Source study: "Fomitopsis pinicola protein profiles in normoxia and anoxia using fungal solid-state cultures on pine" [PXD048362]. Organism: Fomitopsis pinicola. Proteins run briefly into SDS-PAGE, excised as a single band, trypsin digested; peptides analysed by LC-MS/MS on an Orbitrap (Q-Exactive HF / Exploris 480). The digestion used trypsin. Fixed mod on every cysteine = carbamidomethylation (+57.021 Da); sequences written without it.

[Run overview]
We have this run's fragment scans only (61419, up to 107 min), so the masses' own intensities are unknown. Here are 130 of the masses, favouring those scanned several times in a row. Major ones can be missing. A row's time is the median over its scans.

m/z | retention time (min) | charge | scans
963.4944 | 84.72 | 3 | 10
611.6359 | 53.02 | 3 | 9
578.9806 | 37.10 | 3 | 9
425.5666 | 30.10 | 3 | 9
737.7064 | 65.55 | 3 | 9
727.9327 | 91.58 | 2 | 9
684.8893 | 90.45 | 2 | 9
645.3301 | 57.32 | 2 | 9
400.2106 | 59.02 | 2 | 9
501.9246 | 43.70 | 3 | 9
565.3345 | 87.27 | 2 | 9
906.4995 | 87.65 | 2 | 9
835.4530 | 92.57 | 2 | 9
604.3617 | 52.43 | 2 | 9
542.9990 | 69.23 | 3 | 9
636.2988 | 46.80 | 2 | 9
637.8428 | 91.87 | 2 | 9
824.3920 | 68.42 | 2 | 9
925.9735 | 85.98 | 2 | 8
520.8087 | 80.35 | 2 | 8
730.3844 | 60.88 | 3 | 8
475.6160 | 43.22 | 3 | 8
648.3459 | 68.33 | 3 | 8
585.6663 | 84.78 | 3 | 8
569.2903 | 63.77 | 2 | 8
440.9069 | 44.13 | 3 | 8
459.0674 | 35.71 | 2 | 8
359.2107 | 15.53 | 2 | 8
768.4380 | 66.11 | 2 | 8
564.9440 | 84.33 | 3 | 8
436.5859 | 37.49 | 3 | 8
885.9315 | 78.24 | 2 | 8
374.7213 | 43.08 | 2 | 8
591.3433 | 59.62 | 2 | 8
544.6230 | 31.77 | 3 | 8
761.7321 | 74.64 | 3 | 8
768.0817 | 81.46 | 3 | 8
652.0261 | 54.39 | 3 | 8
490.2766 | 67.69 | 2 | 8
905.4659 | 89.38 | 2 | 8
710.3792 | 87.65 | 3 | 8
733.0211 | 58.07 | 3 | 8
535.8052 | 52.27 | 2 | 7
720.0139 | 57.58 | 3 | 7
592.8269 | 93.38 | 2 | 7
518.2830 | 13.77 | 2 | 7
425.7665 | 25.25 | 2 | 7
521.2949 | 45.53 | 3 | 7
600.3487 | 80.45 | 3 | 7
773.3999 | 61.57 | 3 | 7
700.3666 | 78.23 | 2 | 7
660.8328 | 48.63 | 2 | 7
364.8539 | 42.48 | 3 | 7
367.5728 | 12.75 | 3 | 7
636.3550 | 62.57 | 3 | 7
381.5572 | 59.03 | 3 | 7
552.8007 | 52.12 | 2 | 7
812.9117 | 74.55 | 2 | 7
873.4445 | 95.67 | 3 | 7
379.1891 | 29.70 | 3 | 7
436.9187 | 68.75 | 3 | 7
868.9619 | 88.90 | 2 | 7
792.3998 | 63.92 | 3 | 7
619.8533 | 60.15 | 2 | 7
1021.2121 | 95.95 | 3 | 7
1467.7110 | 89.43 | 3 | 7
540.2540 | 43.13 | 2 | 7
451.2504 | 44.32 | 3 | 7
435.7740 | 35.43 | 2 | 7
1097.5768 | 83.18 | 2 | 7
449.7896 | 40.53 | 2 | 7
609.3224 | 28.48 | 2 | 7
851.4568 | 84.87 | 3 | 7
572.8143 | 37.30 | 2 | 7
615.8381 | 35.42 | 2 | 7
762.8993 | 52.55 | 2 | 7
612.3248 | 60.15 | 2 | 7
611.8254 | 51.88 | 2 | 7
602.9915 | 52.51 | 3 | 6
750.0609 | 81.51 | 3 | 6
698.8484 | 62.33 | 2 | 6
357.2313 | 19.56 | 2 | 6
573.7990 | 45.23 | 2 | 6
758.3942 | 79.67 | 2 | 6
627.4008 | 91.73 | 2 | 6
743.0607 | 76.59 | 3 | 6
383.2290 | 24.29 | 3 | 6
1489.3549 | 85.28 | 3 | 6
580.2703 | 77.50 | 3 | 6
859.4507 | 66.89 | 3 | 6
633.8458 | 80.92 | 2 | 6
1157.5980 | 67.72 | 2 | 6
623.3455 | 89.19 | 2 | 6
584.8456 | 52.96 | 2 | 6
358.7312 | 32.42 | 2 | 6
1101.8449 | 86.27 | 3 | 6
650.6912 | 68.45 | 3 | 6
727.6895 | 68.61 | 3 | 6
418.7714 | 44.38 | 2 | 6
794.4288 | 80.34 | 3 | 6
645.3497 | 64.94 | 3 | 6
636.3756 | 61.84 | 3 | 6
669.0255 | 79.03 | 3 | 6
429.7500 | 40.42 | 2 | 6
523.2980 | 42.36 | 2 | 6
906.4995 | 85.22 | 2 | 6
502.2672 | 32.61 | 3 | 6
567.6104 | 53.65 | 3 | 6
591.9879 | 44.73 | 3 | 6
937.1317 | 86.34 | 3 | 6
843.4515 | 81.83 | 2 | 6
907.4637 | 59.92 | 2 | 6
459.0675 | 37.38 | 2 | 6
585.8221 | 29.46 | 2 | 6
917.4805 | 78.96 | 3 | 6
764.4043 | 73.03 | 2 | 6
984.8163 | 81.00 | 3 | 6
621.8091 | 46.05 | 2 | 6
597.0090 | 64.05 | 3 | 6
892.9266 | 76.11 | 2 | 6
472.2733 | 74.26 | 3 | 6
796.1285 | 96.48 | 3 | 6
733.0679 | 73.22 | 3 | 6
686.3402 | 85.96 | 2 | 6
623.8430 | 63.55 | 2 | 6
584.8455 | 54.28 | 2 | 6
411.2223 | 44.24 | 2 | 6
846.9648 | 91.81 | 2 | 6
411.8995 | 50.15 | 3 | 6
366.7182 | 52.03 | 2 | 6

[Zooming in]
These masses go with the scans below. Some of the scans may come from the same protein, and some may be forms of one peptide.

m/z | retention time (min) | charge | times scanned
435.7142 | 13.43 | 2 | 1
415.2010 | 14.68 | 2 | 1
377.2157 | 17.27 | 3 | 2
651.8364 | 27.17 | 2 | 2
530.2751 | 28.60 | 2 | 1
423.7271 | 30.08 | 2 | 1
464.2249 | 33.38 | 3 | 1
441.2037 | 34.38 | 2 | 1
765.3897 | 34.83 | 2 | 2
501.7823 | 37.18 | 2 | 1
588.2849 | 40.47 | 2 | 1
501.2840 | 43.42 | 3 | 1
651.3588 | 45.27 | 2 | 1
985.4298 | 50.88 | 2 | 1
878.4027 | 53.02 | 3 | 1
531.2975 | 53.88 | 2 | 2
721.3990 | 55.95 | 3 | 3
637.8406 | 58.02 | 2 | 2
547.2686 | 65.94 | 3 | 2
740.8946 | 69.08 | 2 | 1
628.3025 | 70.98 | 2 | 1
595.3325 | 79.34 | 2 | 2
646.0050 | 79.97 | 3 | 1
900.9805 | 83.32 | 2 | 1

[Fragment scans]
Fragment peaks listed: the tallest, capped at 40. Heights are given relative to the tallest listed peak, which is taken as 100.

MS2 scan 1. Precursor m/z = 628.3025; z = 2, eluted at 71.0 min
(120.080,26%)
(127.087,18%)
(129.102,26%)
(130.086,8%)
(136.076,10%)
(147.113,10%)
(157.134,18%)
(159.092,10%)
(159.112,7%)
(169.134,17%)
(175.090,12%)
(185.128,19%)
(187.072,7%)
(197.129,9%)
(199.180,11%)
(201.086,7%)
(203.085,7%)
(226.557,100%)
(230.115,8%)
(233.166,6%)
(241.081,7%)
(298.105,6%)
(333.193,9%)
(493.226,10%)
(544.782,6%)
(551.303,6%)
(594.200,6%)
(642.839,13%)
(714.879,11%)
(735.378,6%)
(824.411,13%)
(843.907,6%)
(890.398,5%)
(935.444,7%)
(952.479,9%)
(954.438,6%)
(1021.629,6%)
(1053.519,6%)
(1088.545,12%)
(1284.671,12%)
Match: AMTQFALCWK - confident, 99%
From: Piwi domain-containing protein (FOMPIDRAFT_1026829, S8EPA5, Fomitopsis schrenkii)
Interpreted peaks: 120.08 -> imm F; 129.10 -> y1-H2O; 130.09 -> y1-NH3; 147.11 -> y1; 159.09 -> imm W; 175.09 -> a2; 203.09 -> b2; 333.19 -> y2; 493.23 -> y3; 824.41 -> y6; 935.44 -> y7-NH3; 952.48 -> y7; 1053.52 -> y8

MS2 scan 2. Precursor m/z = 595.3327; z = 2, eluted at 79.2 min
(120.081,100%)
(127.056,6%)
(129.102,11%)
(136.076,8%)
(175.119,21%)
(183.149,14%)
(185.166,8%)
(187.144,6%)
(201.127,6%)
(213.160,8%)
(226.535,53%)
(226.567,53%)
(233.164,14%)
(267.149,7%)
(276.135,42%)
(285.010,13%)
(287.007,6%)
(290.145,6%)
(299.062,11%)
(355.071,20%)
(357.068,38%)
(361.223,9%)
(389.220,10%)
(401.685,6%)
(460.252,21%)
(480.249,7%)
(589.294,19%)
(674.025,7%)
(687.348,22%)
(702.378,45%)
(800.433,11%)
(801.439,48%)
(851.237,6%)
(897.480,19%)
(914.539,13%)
Match: GAFIVLEGLDR - confident, 99%
From: Thymidylate kinase (FOMPIDRAFT_1117084, S8EDI9, Fomitopsis schrenkii)
Interpreted peaks: 120.08 -> imm F; 175.12 -> y1; 185.17 -> int. IV-CO; 213.16 -> int. IV; 276.14 -> b3; 290.15 -> y2; 361.22 -> a4; 389.22 -> b4; 460.25 -> y4; 589.29 -> y5; 702.38 -> y6; 801.44 -> y7; 914.54 -> y8

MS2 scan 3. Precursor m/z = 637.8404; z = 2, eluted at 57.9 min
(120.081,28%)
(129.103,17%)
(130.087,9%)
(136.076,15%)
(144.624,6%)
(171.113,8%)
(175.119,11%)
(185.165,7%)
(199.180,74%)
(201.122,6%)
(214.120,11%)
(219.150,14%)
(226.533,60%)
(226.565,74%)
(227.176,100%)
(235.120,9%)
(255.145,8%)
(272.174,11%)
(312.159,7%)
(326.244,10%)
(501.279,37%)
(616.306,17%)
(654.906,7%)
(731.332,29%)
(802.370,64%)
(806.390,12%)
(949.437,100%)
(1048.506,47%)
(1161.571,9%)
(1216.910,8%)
Match: LLVFADDTQPR - confident, 99%
From: Pre-mRNA-splicing factor RSE1 (FOMPIDRAFT_95487, S8EML1, Fomitopsis schrenkii)
Interpreted peaks: 120.08 -> imm F; 175.12 -> y1; 199.18 -> a2; 227.18 -> b2; 255.15 -> y2-NH3; 272.17 -> y2; 326.24 -> b3; 501.28 -> y4; 616.31 -> y5; 731.33 -> y6; 802.37 -> y7; 949.44 -> y8; 1048.51 -> y9

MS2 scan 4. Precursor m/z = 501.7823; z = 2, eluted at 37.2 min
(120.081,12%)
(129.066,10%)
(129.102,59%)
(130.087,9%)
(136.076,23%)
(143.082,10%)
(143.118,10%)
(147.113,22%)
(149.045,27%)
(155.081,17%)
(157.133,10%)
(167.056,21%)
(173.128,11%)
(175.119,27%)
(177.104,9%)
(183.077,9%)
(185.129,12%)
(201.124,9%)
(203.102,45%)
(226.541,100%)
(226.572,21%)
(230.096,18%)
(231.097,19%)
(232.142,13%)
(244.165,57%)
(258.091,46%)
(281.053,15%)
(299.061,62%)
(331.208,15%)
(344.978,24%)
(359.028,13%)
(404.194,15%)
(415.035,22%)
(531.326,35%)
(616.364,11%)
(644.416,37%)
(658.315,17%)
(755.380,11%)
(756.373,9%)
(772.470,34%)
Match: TEQLSLVGR - confident, 99%
From: Pre-mRNA-splicing factor RSE1 (FOMPIDRAFT_95487, S8EML1, Fomitopsis schrenkii)
Interpreted peaks: 175.12 -> y1; 203.10 -> a2; 231.10 -> b2; 232.14 -> y2; 331.21 -> y3; 531.33 -> y5; 644.42 -> y6; 772.47 -> y7

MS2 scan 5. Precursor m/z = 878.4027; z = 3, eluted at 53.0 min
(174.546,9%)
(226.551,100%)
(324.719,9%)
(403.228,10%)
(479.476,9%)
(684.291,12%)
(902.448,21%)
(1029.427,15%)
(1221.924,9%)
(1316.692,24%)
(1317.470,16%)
Match: RPDEADSSGNCQPGFIVDDGIANAK - tentative, 60%
From: Piwi domain-containing protein (FOMPIDRAFT_1026829, S8EPA5, Fomitopsis schrenkii), if the peptide is right
Interpreted peaks: 403.23 -> y4; 684.29 -> b6; 902.45 -> y9; 1029.43 -> b10; 1316.69 -> y13

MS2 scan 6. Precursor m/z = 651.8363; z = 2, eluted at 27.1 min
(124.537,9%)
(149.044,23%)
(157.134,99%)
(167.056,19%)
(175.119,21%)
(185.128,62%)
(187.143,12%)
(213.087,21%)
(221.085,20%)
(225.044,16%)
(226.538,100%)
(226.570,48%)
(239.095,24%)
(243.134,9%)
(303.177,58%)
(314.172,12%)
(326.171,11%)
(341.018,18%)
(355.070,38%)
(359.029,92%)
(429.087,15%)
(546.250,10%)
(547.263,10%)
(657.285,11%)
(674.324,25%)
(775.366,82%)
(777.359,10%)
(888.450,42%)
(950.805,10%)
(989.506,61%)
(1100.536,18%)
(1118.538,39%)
Match: ALETLTQQDQR - confident, 99%
From: Piwi domain-containing protein (FOMPIDRAFT_1026829, S8EPA5, Fomitopsis schrenkii)
Interpreted peaks: 157.13 -> a2; 175.12 -> y1; 185.13 -> b2; 243.13 -> int. LE; 303.18 -> y2; 314.17 -> b3; 657.29 -> y5-NH3; 674.32 -> y5; 775.37 -> y6; 888.45 -> y7; 989.51 -> y8; 1100.54 -> y9-H2O; 1118.54 -> y9

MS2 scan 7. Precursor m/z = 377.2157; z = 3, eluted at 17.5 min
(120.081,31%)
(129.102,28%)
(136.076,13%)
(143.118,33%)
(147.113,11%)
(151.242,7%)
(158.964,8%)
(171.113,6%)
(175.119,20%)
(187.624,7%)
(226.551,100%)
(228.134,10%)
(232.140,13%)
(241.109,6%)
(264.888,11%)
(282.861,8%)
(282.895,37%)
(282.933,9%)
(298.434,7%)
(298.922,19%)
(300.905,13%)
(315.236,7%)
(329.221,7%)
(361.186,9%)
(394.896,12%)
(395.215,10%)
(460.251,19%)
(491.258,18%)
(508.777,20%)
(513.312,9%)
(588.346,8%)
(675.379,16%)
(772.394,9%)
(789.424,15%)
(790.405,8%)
Match: LGGINSKVEGR - confident, 99%
From: Piwi domain-containing protein (FOMPIDRAFT_1026829, S8EPA5, Fomitopsis schrenkii)
Interpreted peaks: 143.12 -> a2; 171.11 -> b2; 175.12 -> y1; 228.13 -> b3; 232.14 -> y2; 361.19 -> y3; 395.22 -> y7++; 460.25 -> y4; 508.78 -> y10++; 588.35 -> y5; 675.38 -> y6; 772.39 -> y7-NH3; 789.42 -> y7

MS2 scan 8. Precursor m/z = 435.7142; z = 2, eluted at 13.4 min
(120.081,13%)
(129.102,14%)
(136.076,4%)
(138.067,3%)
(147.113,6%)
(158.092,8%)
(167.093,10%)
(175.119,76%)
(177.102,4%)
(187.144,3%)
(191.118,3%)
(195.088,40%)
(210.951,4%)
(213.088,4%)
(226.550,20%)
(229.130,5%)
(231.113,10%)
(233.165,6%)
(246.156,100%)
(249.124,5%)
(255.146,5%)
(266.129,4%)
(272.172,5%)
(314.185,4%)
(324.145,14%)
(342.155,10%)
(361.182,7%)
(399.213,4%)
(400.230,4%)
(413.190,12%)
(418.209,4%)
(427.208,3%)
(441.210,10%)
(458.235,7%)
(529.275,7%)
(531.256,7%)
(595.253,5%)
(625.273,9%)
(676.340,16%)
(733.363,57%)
Match: HGFAPDAR - confident, 99%
From: Piwi domain-containing protein (FOMPIDRAFT_1026829, S8EPA5, Fomitopsis schrenkii)
Interpreted peaks: 120.08 -> imm F; 158.09 -> y1-NH3; 167.09 -> a2; 175.12 -> y1; 195.09 -> b2; 213.09 -> int. PD; 229.13 -> y2-NH3; 246.16 -> y2; 324.15 -> b3-H2O; 342.16 -> b3; 361.18 -> y3; 413.19 -> b4; 441.21 -> y4-NH3; 458.24 -> y4; 529.28 -> y5; 625.27 -> b6; 676.34 -> y6; 733.36 -> y7

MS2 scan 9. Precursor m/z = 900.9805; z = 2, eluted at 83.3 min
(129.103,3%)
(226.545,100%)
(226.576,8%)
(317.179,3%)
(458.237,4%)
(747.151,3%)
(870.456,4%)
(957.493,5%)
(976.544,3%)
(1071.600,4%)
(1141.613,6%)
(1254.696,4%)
Match: AMGSTVLALSIAEVPEGR - fairly confident, 90%
From: Pre-mRNA-splicing factor RSE1 (FOMPIDRAFT_95487, S8EML1, Fomitopsis schrenkii)
Interpreted peaks: 458.24 -> y4; 870.46 -> y8; 957.49 -> y9; 1141.61 -> y11; 1254.70 -> y12

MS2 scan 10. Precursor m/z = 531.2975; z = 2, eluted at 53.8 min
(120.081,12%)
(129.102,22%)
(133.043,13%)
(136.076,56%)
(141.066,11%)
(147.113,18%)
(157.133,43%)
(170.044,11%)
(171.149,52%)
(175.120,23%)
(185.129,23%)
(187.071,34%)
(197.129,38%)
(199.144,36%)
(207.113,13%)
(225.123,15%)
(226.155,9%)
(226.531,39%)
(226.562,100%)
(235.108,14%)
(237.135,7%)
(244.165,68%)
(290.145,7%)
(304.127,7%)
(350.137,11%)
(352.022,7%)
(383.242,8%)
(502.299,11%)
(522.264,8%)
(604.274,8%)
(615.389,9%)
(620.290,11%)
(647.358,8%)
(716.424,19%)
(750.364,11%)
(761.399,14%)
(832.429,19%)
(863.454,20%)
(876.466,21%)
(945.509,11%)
Match: VVILDYDPK - confident, 99%
From: Pre-mRNA-splicing factor RSE1 (FOMPIDRAFT_95487, S8EML1, Fomitopsis schrenkii)
Interpreted peaks: 129.10 -> y1-H2O; 136.08 -> imm Y; 147.11 -> y1; 171.15 -> a2; 199.14 -> b2; 226.16 -> y2-H2O; 244.17 -> y2; 522.26 -> y4; 750.36 -> y6; 863.45 -> y7

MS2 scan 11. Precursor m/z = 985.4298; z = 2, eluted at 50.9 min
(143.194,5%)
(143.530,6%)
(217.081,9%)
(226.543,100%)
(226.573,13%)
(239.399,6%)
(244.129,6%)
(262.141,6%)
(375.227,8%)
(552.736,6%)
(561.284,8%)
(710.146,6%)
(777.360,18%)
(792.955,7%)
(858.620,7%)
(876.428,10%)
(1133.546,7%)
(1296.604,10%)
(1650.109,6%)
Match: DGVSEGEYEQVSEGEIDK - fairly confident, 90%
From: Piwi domain-containing protein (FOMPIDRAFT_1026829, S8EPA5, Fomitopsis schrenkii)
Interpreted peaks: 244.13 -> a3; 262.14 -> y2; 375.23 -> y3; 561.28 -> y5; 777.36 -> y7; 876.43 -> y8; 1133.55 -> y10; 1296.60 -> y11

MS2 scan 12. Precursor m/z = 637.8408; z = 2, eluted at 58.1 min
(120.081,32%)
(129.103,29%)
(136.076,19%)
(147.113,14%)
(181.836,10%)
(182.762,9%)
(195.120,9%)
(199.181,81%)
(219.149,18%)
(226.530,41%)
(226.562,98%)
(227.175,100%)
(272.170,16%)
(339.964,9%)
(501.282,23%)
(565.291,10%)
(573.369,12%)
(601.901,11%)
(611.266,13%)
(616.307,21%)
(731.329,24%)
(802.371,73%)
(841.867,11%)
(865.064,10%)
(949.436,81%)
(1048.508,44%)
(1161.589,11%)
The same precursor as scan 3 and at about the same time. Recurring here: that scan's b2, y2, y4, y5, y6, y7, y8 and y9.
Match: LLVFADDTQPR - confident, 99%
From: Pre-mRNA-splicing factor RSE1 (FOMPIDRAFT_95487, S8EML1, Fomitopsis schrenkii)
Interpreted peaks: 120.08 -> imm F; 199.18 -> a2; 227.18 -> b2; 272.17 -> y2; 501.28 -> y4; 616.31 -> y5; 731.33 -> y6; 802.37 -> y7; 949.44 -> y8; 1048.51 -> y9; 1161.59 -> y10

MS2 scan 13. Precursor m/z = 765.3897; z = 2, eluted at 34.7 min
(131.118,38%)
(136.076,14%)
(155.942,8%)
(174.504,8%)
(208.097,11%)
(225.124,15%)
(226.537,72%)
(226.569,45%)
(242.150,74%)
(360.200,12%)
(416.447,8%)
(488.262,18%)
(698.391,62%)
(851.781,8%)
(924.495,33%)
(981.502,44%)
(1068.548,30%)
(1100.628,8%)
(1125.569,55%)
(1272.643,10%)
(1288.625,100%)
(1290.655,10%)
Match: IQYGSGPEPIQANR - confident, 99%
From: Piwi domain-containing protein (FOMPIDRAFT_1026829, S8EPA5, Fomitopsis schrenkii)
Interpreted peaks: 136.08 -> imm Y; 225.12 -> b2-NH3; 242.15 -> b2; 360.20 -> y3; 488.26 -> y4; 698.39 -> y6; 924.50 -> y8; 981.50 -> y9; 1068.55 -> y10; 1125.57 -> y11; 1288.63 -> y12

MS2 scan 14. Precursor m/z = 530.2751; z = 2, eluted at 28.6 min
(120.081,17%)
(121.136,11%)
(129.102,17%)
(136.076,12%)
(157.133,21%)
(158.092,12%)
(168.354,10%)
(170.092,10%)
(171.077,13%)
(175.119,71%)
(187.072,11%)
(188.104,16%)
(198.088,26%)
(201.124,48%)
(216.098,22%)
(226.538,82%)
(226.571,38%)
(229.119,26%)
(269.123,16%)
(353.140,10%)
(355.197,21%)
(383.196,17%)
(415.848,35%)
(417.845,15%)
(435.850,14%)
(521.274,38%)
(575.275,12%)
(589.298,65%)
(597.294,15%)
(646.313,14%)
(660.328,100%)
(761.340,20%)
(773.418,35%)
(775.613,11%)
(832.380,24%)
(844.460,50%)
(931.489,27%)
Match: QSAIAGELDR - confident, 99%
From: Pre-mRNA-splicing factor RSE1 (FOMPIDRAFT_95487, S8EML1, Fomitopsis schrenkii)
Interpreted peaks: 158.09 -> y1-NH3; 175.12 -> y1; 187.07 -> int. GE; 188.10 -> a2; 198.09 -> b2-H2O; 201.12 -> int. LD-CO; 216.10 -> b2; 229.12 -> int. LD; 269.12 -> b3-H2O; 383.20 -> b4-NH3; 521.27 -> precursor-H2O++; 589.30 -> y5; 660.33 -> y6; 773.42 -> y7; 844.46 -> y8; 931.49 -> y9

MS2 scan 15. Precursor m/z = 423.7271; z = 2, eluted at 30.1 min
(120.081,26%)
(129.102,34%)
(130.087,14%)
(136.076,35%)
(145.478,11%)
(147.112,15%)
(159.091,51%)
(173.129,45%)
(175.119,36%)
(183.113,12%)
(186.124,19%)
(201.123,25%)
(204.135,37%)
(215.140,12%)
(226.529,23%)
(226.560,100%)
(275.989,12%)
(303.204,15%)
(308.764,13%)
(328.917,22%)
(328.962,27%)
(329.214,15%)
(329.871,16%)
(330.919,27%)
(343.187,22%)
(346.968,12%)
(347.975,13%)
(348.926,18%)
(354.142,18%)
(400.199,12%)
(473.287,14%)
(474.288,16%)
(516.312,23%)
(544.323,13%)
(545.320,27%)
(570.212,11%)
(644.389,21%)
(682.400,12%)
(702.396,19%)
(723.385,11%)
Match: GSWNVVGK - confident, 98%
From: Piwi domain-containing protein (FOMPIDRAFT_1026829, S8EPA5, Fomitopsis schrenkii)
Interpreted peaks: 129.10 -> y1-H2O; 130.09 -> y1-NH3; 147.11 -> y1; 159.09 -> imm W; 186.12 -> y2-H2O; 204.14 -> y2; 303.20 -> y3; 343.19 -> y6-NH3++; 400.20 -> int. WNV; 516.31 -> y5; 702.40 -> y6

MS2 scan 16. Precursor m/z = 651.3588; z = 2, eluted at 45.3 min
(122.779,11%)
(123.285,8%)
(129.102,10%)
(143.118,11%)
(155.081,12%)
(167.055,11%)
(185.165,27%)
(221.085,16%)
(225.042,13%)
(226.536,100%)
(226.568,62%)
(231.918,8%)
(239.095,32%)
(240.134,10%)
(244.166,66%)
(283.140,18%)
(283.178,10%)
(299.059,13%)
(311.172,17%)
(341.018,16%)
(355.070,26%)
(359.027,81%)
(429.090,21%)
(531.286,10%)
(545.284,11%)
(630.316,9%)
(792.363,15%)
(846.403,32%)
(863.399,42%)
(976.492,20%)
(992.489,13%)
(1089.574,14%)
Match: IVPGQYLATDPK - fairly confident, 90%
From: Pre-mRNA-splicing factor RSE1 (FOMPIDRAFT_95487, S8EML1, Fomitopsis schrenkii)
Interpreted peaks: 129.10 -> y1-H2O; 185.17 -> a2; 244.17 -> y2; 531.29 -> y5; 545.28 -> y10++; 992.49 -> y9; 1089.57 -> y10

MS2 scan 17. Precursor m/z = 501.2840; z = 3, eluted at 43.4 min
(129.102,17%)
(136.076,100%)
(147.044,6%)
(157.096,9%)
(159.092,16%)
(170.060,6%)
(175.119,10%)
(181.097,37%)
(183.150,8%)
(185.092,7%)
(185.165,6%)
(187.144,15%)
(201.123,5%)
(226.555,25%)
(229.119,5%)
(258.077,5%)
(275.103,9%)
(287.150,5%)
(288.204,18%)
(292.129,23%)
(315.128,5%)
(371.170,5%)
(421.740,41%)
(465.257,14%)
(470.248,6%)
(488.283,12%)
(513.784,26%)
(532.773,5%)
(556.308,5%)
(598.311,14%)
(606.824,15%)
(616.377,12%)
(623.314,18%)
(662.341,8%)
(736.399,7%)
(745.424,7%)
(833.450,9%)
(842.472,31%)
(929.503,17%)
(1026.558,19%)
Match: LKQDAIPLSYTPR - fairly confident, 90%
From: Pre-mRNA-splicing factor RSE1 (FOMPIDRAFT_95487, S8EML1, Fomitopsis schrenkii)
Interpreted peaks: 136.08 -> imm Y; 175.12 -> y1; 315.13 -> int. QDA; 465.26 -> y8-NH3++; 556.31 -> b5; 623.31 -> y5; 736.40 -> y6; 833.45 -> y7; 929.50 -> y8-NH3
Apparently also in the isolation window: YQWPSPEKAEIR (3+, m/z 501.92): 288.20 -> y2; 292.13 -> b2; 488.28 -> y4; 616.38 -> y5; 745.42 -> y6; 842.47 -> y7; 1026.56 -> y9

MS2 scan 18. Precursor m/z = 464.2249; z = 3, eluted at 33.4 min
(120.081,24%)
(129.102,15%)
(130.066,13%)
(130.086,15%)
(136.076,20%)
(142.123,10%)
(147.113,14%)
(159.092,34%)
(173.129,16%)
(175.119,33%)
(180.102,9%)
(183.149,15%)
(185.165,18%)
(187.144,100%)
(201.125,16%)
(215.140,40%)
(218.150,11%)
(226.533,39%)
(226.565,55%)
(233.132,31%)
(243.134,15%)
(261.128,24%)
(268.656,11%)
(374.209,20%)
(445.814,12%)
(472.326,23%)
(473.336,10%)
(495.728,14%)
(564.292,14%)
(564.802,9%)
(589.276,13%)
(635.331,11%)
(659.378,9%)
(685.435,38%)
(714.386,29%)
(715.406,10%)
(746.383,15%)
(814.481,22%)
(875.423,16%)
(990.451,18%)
Match: TLWDEAENKER - confident, 99%
From: Thymidylate kinase (FOMPIDRAFT_1117084, S8EDI9, Fomitopsis schrenkii)
Interpreted peaks: 159.09 -> imm W; 175.12 -> y1; 187.14 -> a2; 215.14 -> b2; 495.73 -> y8++; 746.38 -> y6; 875.42 -> y7; 990.45 -> y8

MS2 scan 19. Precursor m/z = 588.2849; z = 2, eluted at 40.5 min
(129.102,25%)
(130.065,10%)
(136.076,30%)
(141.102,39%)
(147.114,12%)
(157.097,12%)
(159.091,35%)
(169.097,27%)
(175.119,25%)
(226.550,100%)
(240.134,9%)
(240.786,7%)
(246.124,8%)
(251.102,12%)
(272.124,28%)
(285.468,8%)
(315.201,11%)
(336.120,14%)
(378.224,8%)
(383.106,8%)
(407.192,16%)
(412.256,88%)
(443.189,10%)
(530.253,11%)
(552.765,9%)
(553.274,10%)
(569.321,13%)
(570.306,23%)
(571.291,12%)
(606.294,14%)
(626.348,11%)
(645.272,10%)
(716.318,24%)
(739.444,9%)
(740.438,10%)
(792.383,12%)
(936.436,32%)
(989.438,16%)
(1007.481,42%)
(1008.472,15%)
Match: APAGSWASCIR - confident, 99%
From: Pre-mRNA-splicing factor RSE1 (FOMPIDRAFT_95487, S8EML1, Fomitopsis schrenkii)
Interpreted peaks: 141.10 -> a2; 159.09 -> imm W; 169.10 -> b2; 175.12 -> y1; 240.13 -> b3; 552.77 -> y10++; 792.38 -> y6; 936.44 -> y8; 1007.48 -> y9

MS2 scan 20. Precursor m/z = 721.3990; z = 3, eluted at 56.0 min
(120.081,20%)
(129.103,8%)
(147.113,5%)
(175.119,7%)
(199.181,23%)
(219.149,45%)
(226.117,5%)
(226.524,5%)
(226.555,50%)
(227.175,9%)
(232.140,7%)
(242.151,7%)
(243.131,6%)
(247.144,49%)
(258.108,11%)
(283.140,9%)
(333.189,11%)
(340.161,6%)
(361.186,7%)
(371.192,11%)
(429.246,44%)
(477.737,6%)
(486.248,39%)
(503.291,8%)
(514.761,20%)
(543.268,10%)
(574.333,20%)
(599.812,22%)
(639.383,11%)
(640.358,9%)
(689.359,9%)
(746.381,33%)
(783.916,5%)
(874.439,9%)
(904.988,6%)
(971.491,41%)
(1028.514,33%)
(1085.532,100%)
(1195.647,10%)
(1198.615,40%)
Match: ILQELEQIDQQGKPIPGQK - leaning, 80%
From: Piwi domain-containing protein (FOMPIDRAFT_1026829, S8EPA5, Fomitopsis schrenkii), if the peptide is right
Interpreted peaks: 129.10 -> y1-H2O; 147.11 -> y1; 199.18 -> a2; 227.18 -> b2; 429.25 -> y4; 639.38 -> y6; 1195.65 -> y11

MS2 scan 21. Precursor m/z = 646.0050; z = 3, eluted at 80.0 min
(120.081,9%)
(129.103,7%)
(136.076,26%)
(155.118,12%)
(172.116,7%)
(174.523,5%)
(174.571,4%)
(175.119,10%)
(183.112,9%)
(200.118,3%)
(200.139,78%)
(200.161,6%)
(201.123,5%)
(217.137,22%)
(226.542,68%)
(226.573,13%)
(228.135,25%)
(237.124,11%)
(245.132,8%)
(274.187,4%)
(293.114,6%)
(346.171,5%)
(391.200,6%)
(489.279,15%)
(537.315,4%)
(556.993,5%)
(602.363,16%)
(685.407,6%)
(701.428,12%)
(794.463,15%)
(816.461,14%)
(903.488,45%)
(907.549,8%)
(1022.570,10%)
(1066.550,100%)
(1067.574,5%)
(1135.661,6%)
Match: MLTYYELDLGLNHVVR - fairly confident, 90%
From: Pre-mRNA-splicing factor RSE1 (FOMPIDRAFT_95487, S8EML1, Fomitopsis schrenkii)
Interpreted peaks: 136.08 -> imm Y; 175.12 -> y1; 217.14 -> a2; 245.13 -> b2; 274.19 -> y2; 794.46 -> y7; 907.55 -> y8; 1022.57 -> y9; 1135.66 -> y10

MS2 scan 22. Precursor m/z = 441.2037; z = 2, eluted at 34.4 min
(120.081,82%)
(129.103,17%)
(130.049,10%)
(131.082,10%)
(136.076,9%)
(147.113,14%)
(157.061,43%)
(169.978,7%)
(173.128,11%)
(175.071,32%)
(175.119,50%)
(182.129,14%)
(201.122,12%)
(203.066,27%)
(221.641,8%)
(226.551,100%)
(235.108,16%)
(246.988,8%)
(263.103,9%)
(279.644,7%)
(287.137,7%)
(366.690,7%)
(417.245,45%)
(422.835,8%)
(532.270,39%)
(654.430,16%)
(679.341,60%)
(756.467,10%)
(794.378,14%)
Match: SDFDLER - confident, 99%
From: Piwi domain-containing protein (FOMPIDRAFT_1026829, S8EPA5, Fomitopsis schrenkii)
Interpreted peaks: 120.08 -> imm F; 175.07 -> a2; 175.12 -> y1; 203.07 -> b2; 235.11 -> int. DF-CO; 263.10 -> int. DF; 287.14 -> y2-NH3; 417.25 -> y3; 532.27 -> y4; 679.34 -> y5

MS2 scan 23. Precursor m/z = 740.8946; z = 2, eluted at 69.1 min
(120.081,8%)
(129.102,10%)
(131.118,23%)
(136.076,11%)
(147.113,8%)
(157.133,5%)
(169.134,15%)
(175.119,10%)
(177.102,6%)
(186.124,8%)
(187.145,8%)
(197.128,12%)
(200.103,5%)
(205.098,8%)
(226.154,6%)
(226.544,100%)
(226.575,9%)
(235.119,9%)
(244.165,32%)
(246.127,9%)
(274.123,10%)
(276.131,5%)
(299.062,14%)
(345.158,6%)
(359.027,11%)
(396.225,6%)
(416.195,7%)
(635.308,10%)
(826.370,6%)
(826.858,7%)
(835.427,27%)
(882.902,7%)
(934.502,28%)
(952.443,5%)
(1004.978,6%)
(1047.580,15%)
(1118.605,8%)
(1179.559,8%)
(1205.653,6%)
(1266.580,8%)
Match: GFASAIVSLSTQGSR - confident, 99%
From: Pre-mRNA-splicing factor RSE1 (FOMPIDRAFT_95487, S8EML1, Fomitopsis schrenkii)
Interpreted peaks: 120.08 -> imm F; 175.12 -> y1; 177.10 -> a2; 205.10 -> b2; 276.13 -> b3; 345.16 -> b4-H2O; 416.20 -> b5-H2O; 635.31 -> y6; 835.43 -> y8; 934.50 -> y9; 1047.58 -> y10; 1118.61 -> y11; 1205.65 -> y12

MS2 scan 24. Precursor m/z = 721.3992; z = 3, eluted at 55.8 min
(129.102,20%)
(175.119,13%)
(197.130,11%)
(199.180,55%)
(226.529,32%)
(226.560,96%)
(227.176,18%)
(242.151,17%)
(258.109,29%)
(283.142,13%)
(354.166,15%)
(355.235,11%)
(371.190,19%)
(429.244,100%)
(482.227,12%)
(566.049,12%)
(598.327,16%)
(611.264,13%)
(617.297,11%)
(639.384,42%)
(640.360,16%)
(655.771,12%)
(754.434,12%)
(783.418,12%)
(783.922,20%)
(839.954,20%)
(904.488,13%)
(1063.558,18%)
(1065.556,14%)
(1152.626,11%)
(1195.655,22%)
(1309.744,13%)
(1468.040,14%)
Match: ILQELEQIDQQGKPIPGQK - fairly confident, 90%
From: Piwi domain-containing protein (FOMPIDRAFT_1026829, S8EPA5, Fomitopsis schrenkii)
Interpreted peaks: 129.10 -> y1-H2O; 199.18 -> a2; 227.18 -> b2; 242.15 -> int. LQ; 258.11 -> int. QE; 283.14 -> int. PGQ; 355.24 -> b3; 429.24 -> y4; 598.33 -> y11++; 639.38 -> y6; 783.42 -> y14++; 783.92 -> y14++ iso1; 839.95 -> y15++; 904.49 -> y16++; 1065.56 -> b9-NH3; 1195.66 -> y11

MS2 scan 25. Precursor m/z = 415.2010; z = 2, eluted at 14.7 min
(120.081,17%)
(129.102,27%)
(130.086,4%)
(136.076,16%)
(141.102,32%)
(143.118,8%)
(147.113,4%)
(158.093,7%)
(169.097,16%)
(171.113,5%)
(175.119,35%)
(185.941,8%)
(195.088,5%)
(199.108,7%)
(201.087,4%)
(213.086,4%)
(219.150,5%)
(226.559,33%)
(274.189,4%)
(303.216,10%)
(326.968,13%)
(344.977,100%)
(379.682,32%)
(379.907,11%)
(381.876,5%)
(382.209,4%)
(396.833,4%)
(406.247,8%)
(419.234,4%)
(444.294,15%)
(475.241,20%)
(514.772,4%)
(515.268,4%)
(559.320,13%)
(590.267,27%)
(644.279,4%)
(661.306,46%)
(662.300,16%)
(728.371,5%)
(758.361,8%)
Match: APEGNWR - fairly confident, 90%
From: Mitochondrial K+-H+ exchange-related-domain-containing protein (DAEQUDRAFT_775583, A0A165L6H2, Daedalea quercina)
Interpreted peaks: 141.10 -> a2; 158.09 -> y1-NH3; 169.10 -> b2; 175.12 -> y1; 379.68 -> y6++; 475.24 -> y3; 644.28 -> y5-NH3; 661.31 -> y5; 758.36 -> y6

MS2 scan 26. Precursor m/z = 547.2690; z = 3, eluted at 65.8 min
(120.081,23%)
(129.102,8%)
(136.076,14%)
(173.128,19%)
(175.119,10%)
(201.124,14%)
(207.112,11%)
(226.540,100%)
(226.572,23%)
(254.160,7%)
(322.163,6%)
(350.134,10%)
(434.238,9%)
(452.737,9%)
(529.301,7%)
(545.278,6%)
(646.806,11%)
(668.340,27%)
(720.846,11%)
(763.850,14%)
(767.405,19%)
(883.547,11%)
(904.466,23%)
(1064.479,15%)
Match: LSFDLCHVYASATR - confident, 99%
From: Piwi domain-containing protein (FOMPIDRAFT_1026829, S8EPA5, Fomitopsis schrenkii)
Interpreted peaks: 120.08 -> imm F; 136.08 -> imm Y; 173.13 -> a2; 175.12 -> y1; 201.12 -> b2; 350.13 -> int. SFD; 434.24 -> y4; 452.74 -> y8++; 646.81 -> y11++; 668.34 -> y6; 763.85 -> y13++; 767.41 -> y7; 904.47 -> y8

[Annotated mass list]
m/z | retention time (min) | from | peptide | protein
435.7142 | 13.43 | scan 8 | HGFAPDAR | Piwi domain-containing protein (S8EPA5)
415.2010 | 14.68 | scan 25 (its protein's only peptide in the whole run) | APEGNWR | Mitochondrial K+-H+ exchange-related-domain-containing protein (A0A165L6H2) (rests on one peptide)
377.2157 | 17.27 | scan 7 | LGGINSKVEGR | Piwi domain-containing protein (S8EPA5)
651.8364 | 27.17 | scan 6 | ALETLTQQDQR | Piwi domain-containing protein (S8EPA5)
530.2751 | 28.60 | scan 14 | QSAIAGELDR | Pre-mRNA-splicing factor RSE1 (S8EML1)
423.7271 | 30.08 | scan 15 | GSWNVVGK | Piwi domain-containing protein (S8EPA5)
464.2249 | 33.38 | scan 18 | TLWDEAENKER | Thymidylate kinase (S8EDI9)
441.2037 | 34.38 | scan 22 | SDFDLER | Piwi domain-containing protein (S8EPA5)
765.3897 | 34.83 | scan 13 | IQYGSGPEPIQANR | Piwi domain-containing protein (S8EPA5)
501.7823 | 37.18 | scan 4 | TEQLSLVGR | Pre-mRNA-splicing factor RSE1 (S8EML1)
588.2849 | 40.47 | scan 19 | APAGSWASCIR | Pre-mRNA-splicing factor RSE1 (S8EML1)
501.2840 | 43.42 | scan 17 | LKQDAIPLSYTPR | Pre-mRNA-splicing factor RSE1 (S8EML1)
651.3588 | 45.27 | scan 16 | IVPGQYLATDPK | Pre-mRNA-splicing factor RSE1 (S8EML1)
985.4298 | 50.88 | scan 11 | DGVSEGEYEQVSEGEIDK | Piwi domain-containing protein (S8EPA5)
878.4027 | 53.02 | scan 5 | RPDEADSSGNCQPGFIVDDGIANAK (uncertain) | Piwi domain-containing protein (S8EPA5), if the peptide is right
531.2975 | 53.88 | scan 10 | VVILDYDPK | Pre-mRNA-splicing factor RSE1 (S8EML1)
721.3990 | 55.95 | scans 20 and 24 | ILQELEQIDQQGKPIPGQK | Piwi domain-containing protein (S8EPA5)
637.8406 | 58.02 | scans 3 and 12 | LLVFADDTQPR | Pre-mRNA-splicing factor RSE1 (S8EML1)
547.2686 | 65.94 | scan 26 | LSFDLCHVYASATR | Piwi domain-containing protein (S8EPA5)
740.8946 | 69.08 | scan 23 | GFASAIVSLSTQGSR | Pre-mRNA-splicing factor RSE1 (S8EML1)
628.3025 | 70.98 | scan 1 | AMTQFALCWK | Piwi domain-containing protein (S8EPA5)
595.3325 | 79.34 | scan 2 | GAFIVLEGLDR | Thymidylate kinase (S8EDI9)
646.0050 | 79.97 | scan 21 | MLTYYELDLGLNHVVR | Pre-mRNA-splicing factor RSE1 (S8EML1)
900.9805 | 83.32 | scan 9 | AMGSTVLALSIAEVPEGR | Pre-mRNA-splicing factor RSE1 (S8EML1)

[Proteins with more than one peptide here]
- Scans 1, 6, 7, 8, 11, 13, 15, 22, 24 and 26: 10 peptides of Piwi domain-containing protein (FOMPIDRAFT_1026829, S8EPA5, Fomitopsis schrenkii). These scans cover residues 18-25, 90-100, 262-283, 390-400, 466-475, 487-504, 511-529, 618-631 and 679-685 of its 704 residues. Scans 5 and 20 may belong here too.
- Scans 2 and 18: 2 peptides of Thymidylate kinase (FOMPIDRAFT_1117084, S8EDI9, Fomitopsis schrenkii). These scans cover residues 8-18 and 217-227 of its 233 residues.
- Scans 3, 4, 9, 10, 12, 14, 16, 17, 19, 21 and 23: 10 peptides of Pre-mRNA-splicing factor RSE1 (FOMPIDRAFT_95487, S8EML1, Fomitopsis schrenkii). These scans cover residues 87-95, 115-126, 207-222, 597-614, 783-795, 852-862, 980-994, 1016-1026, 1145-1153 and 1185-1194 of its 1213 residues.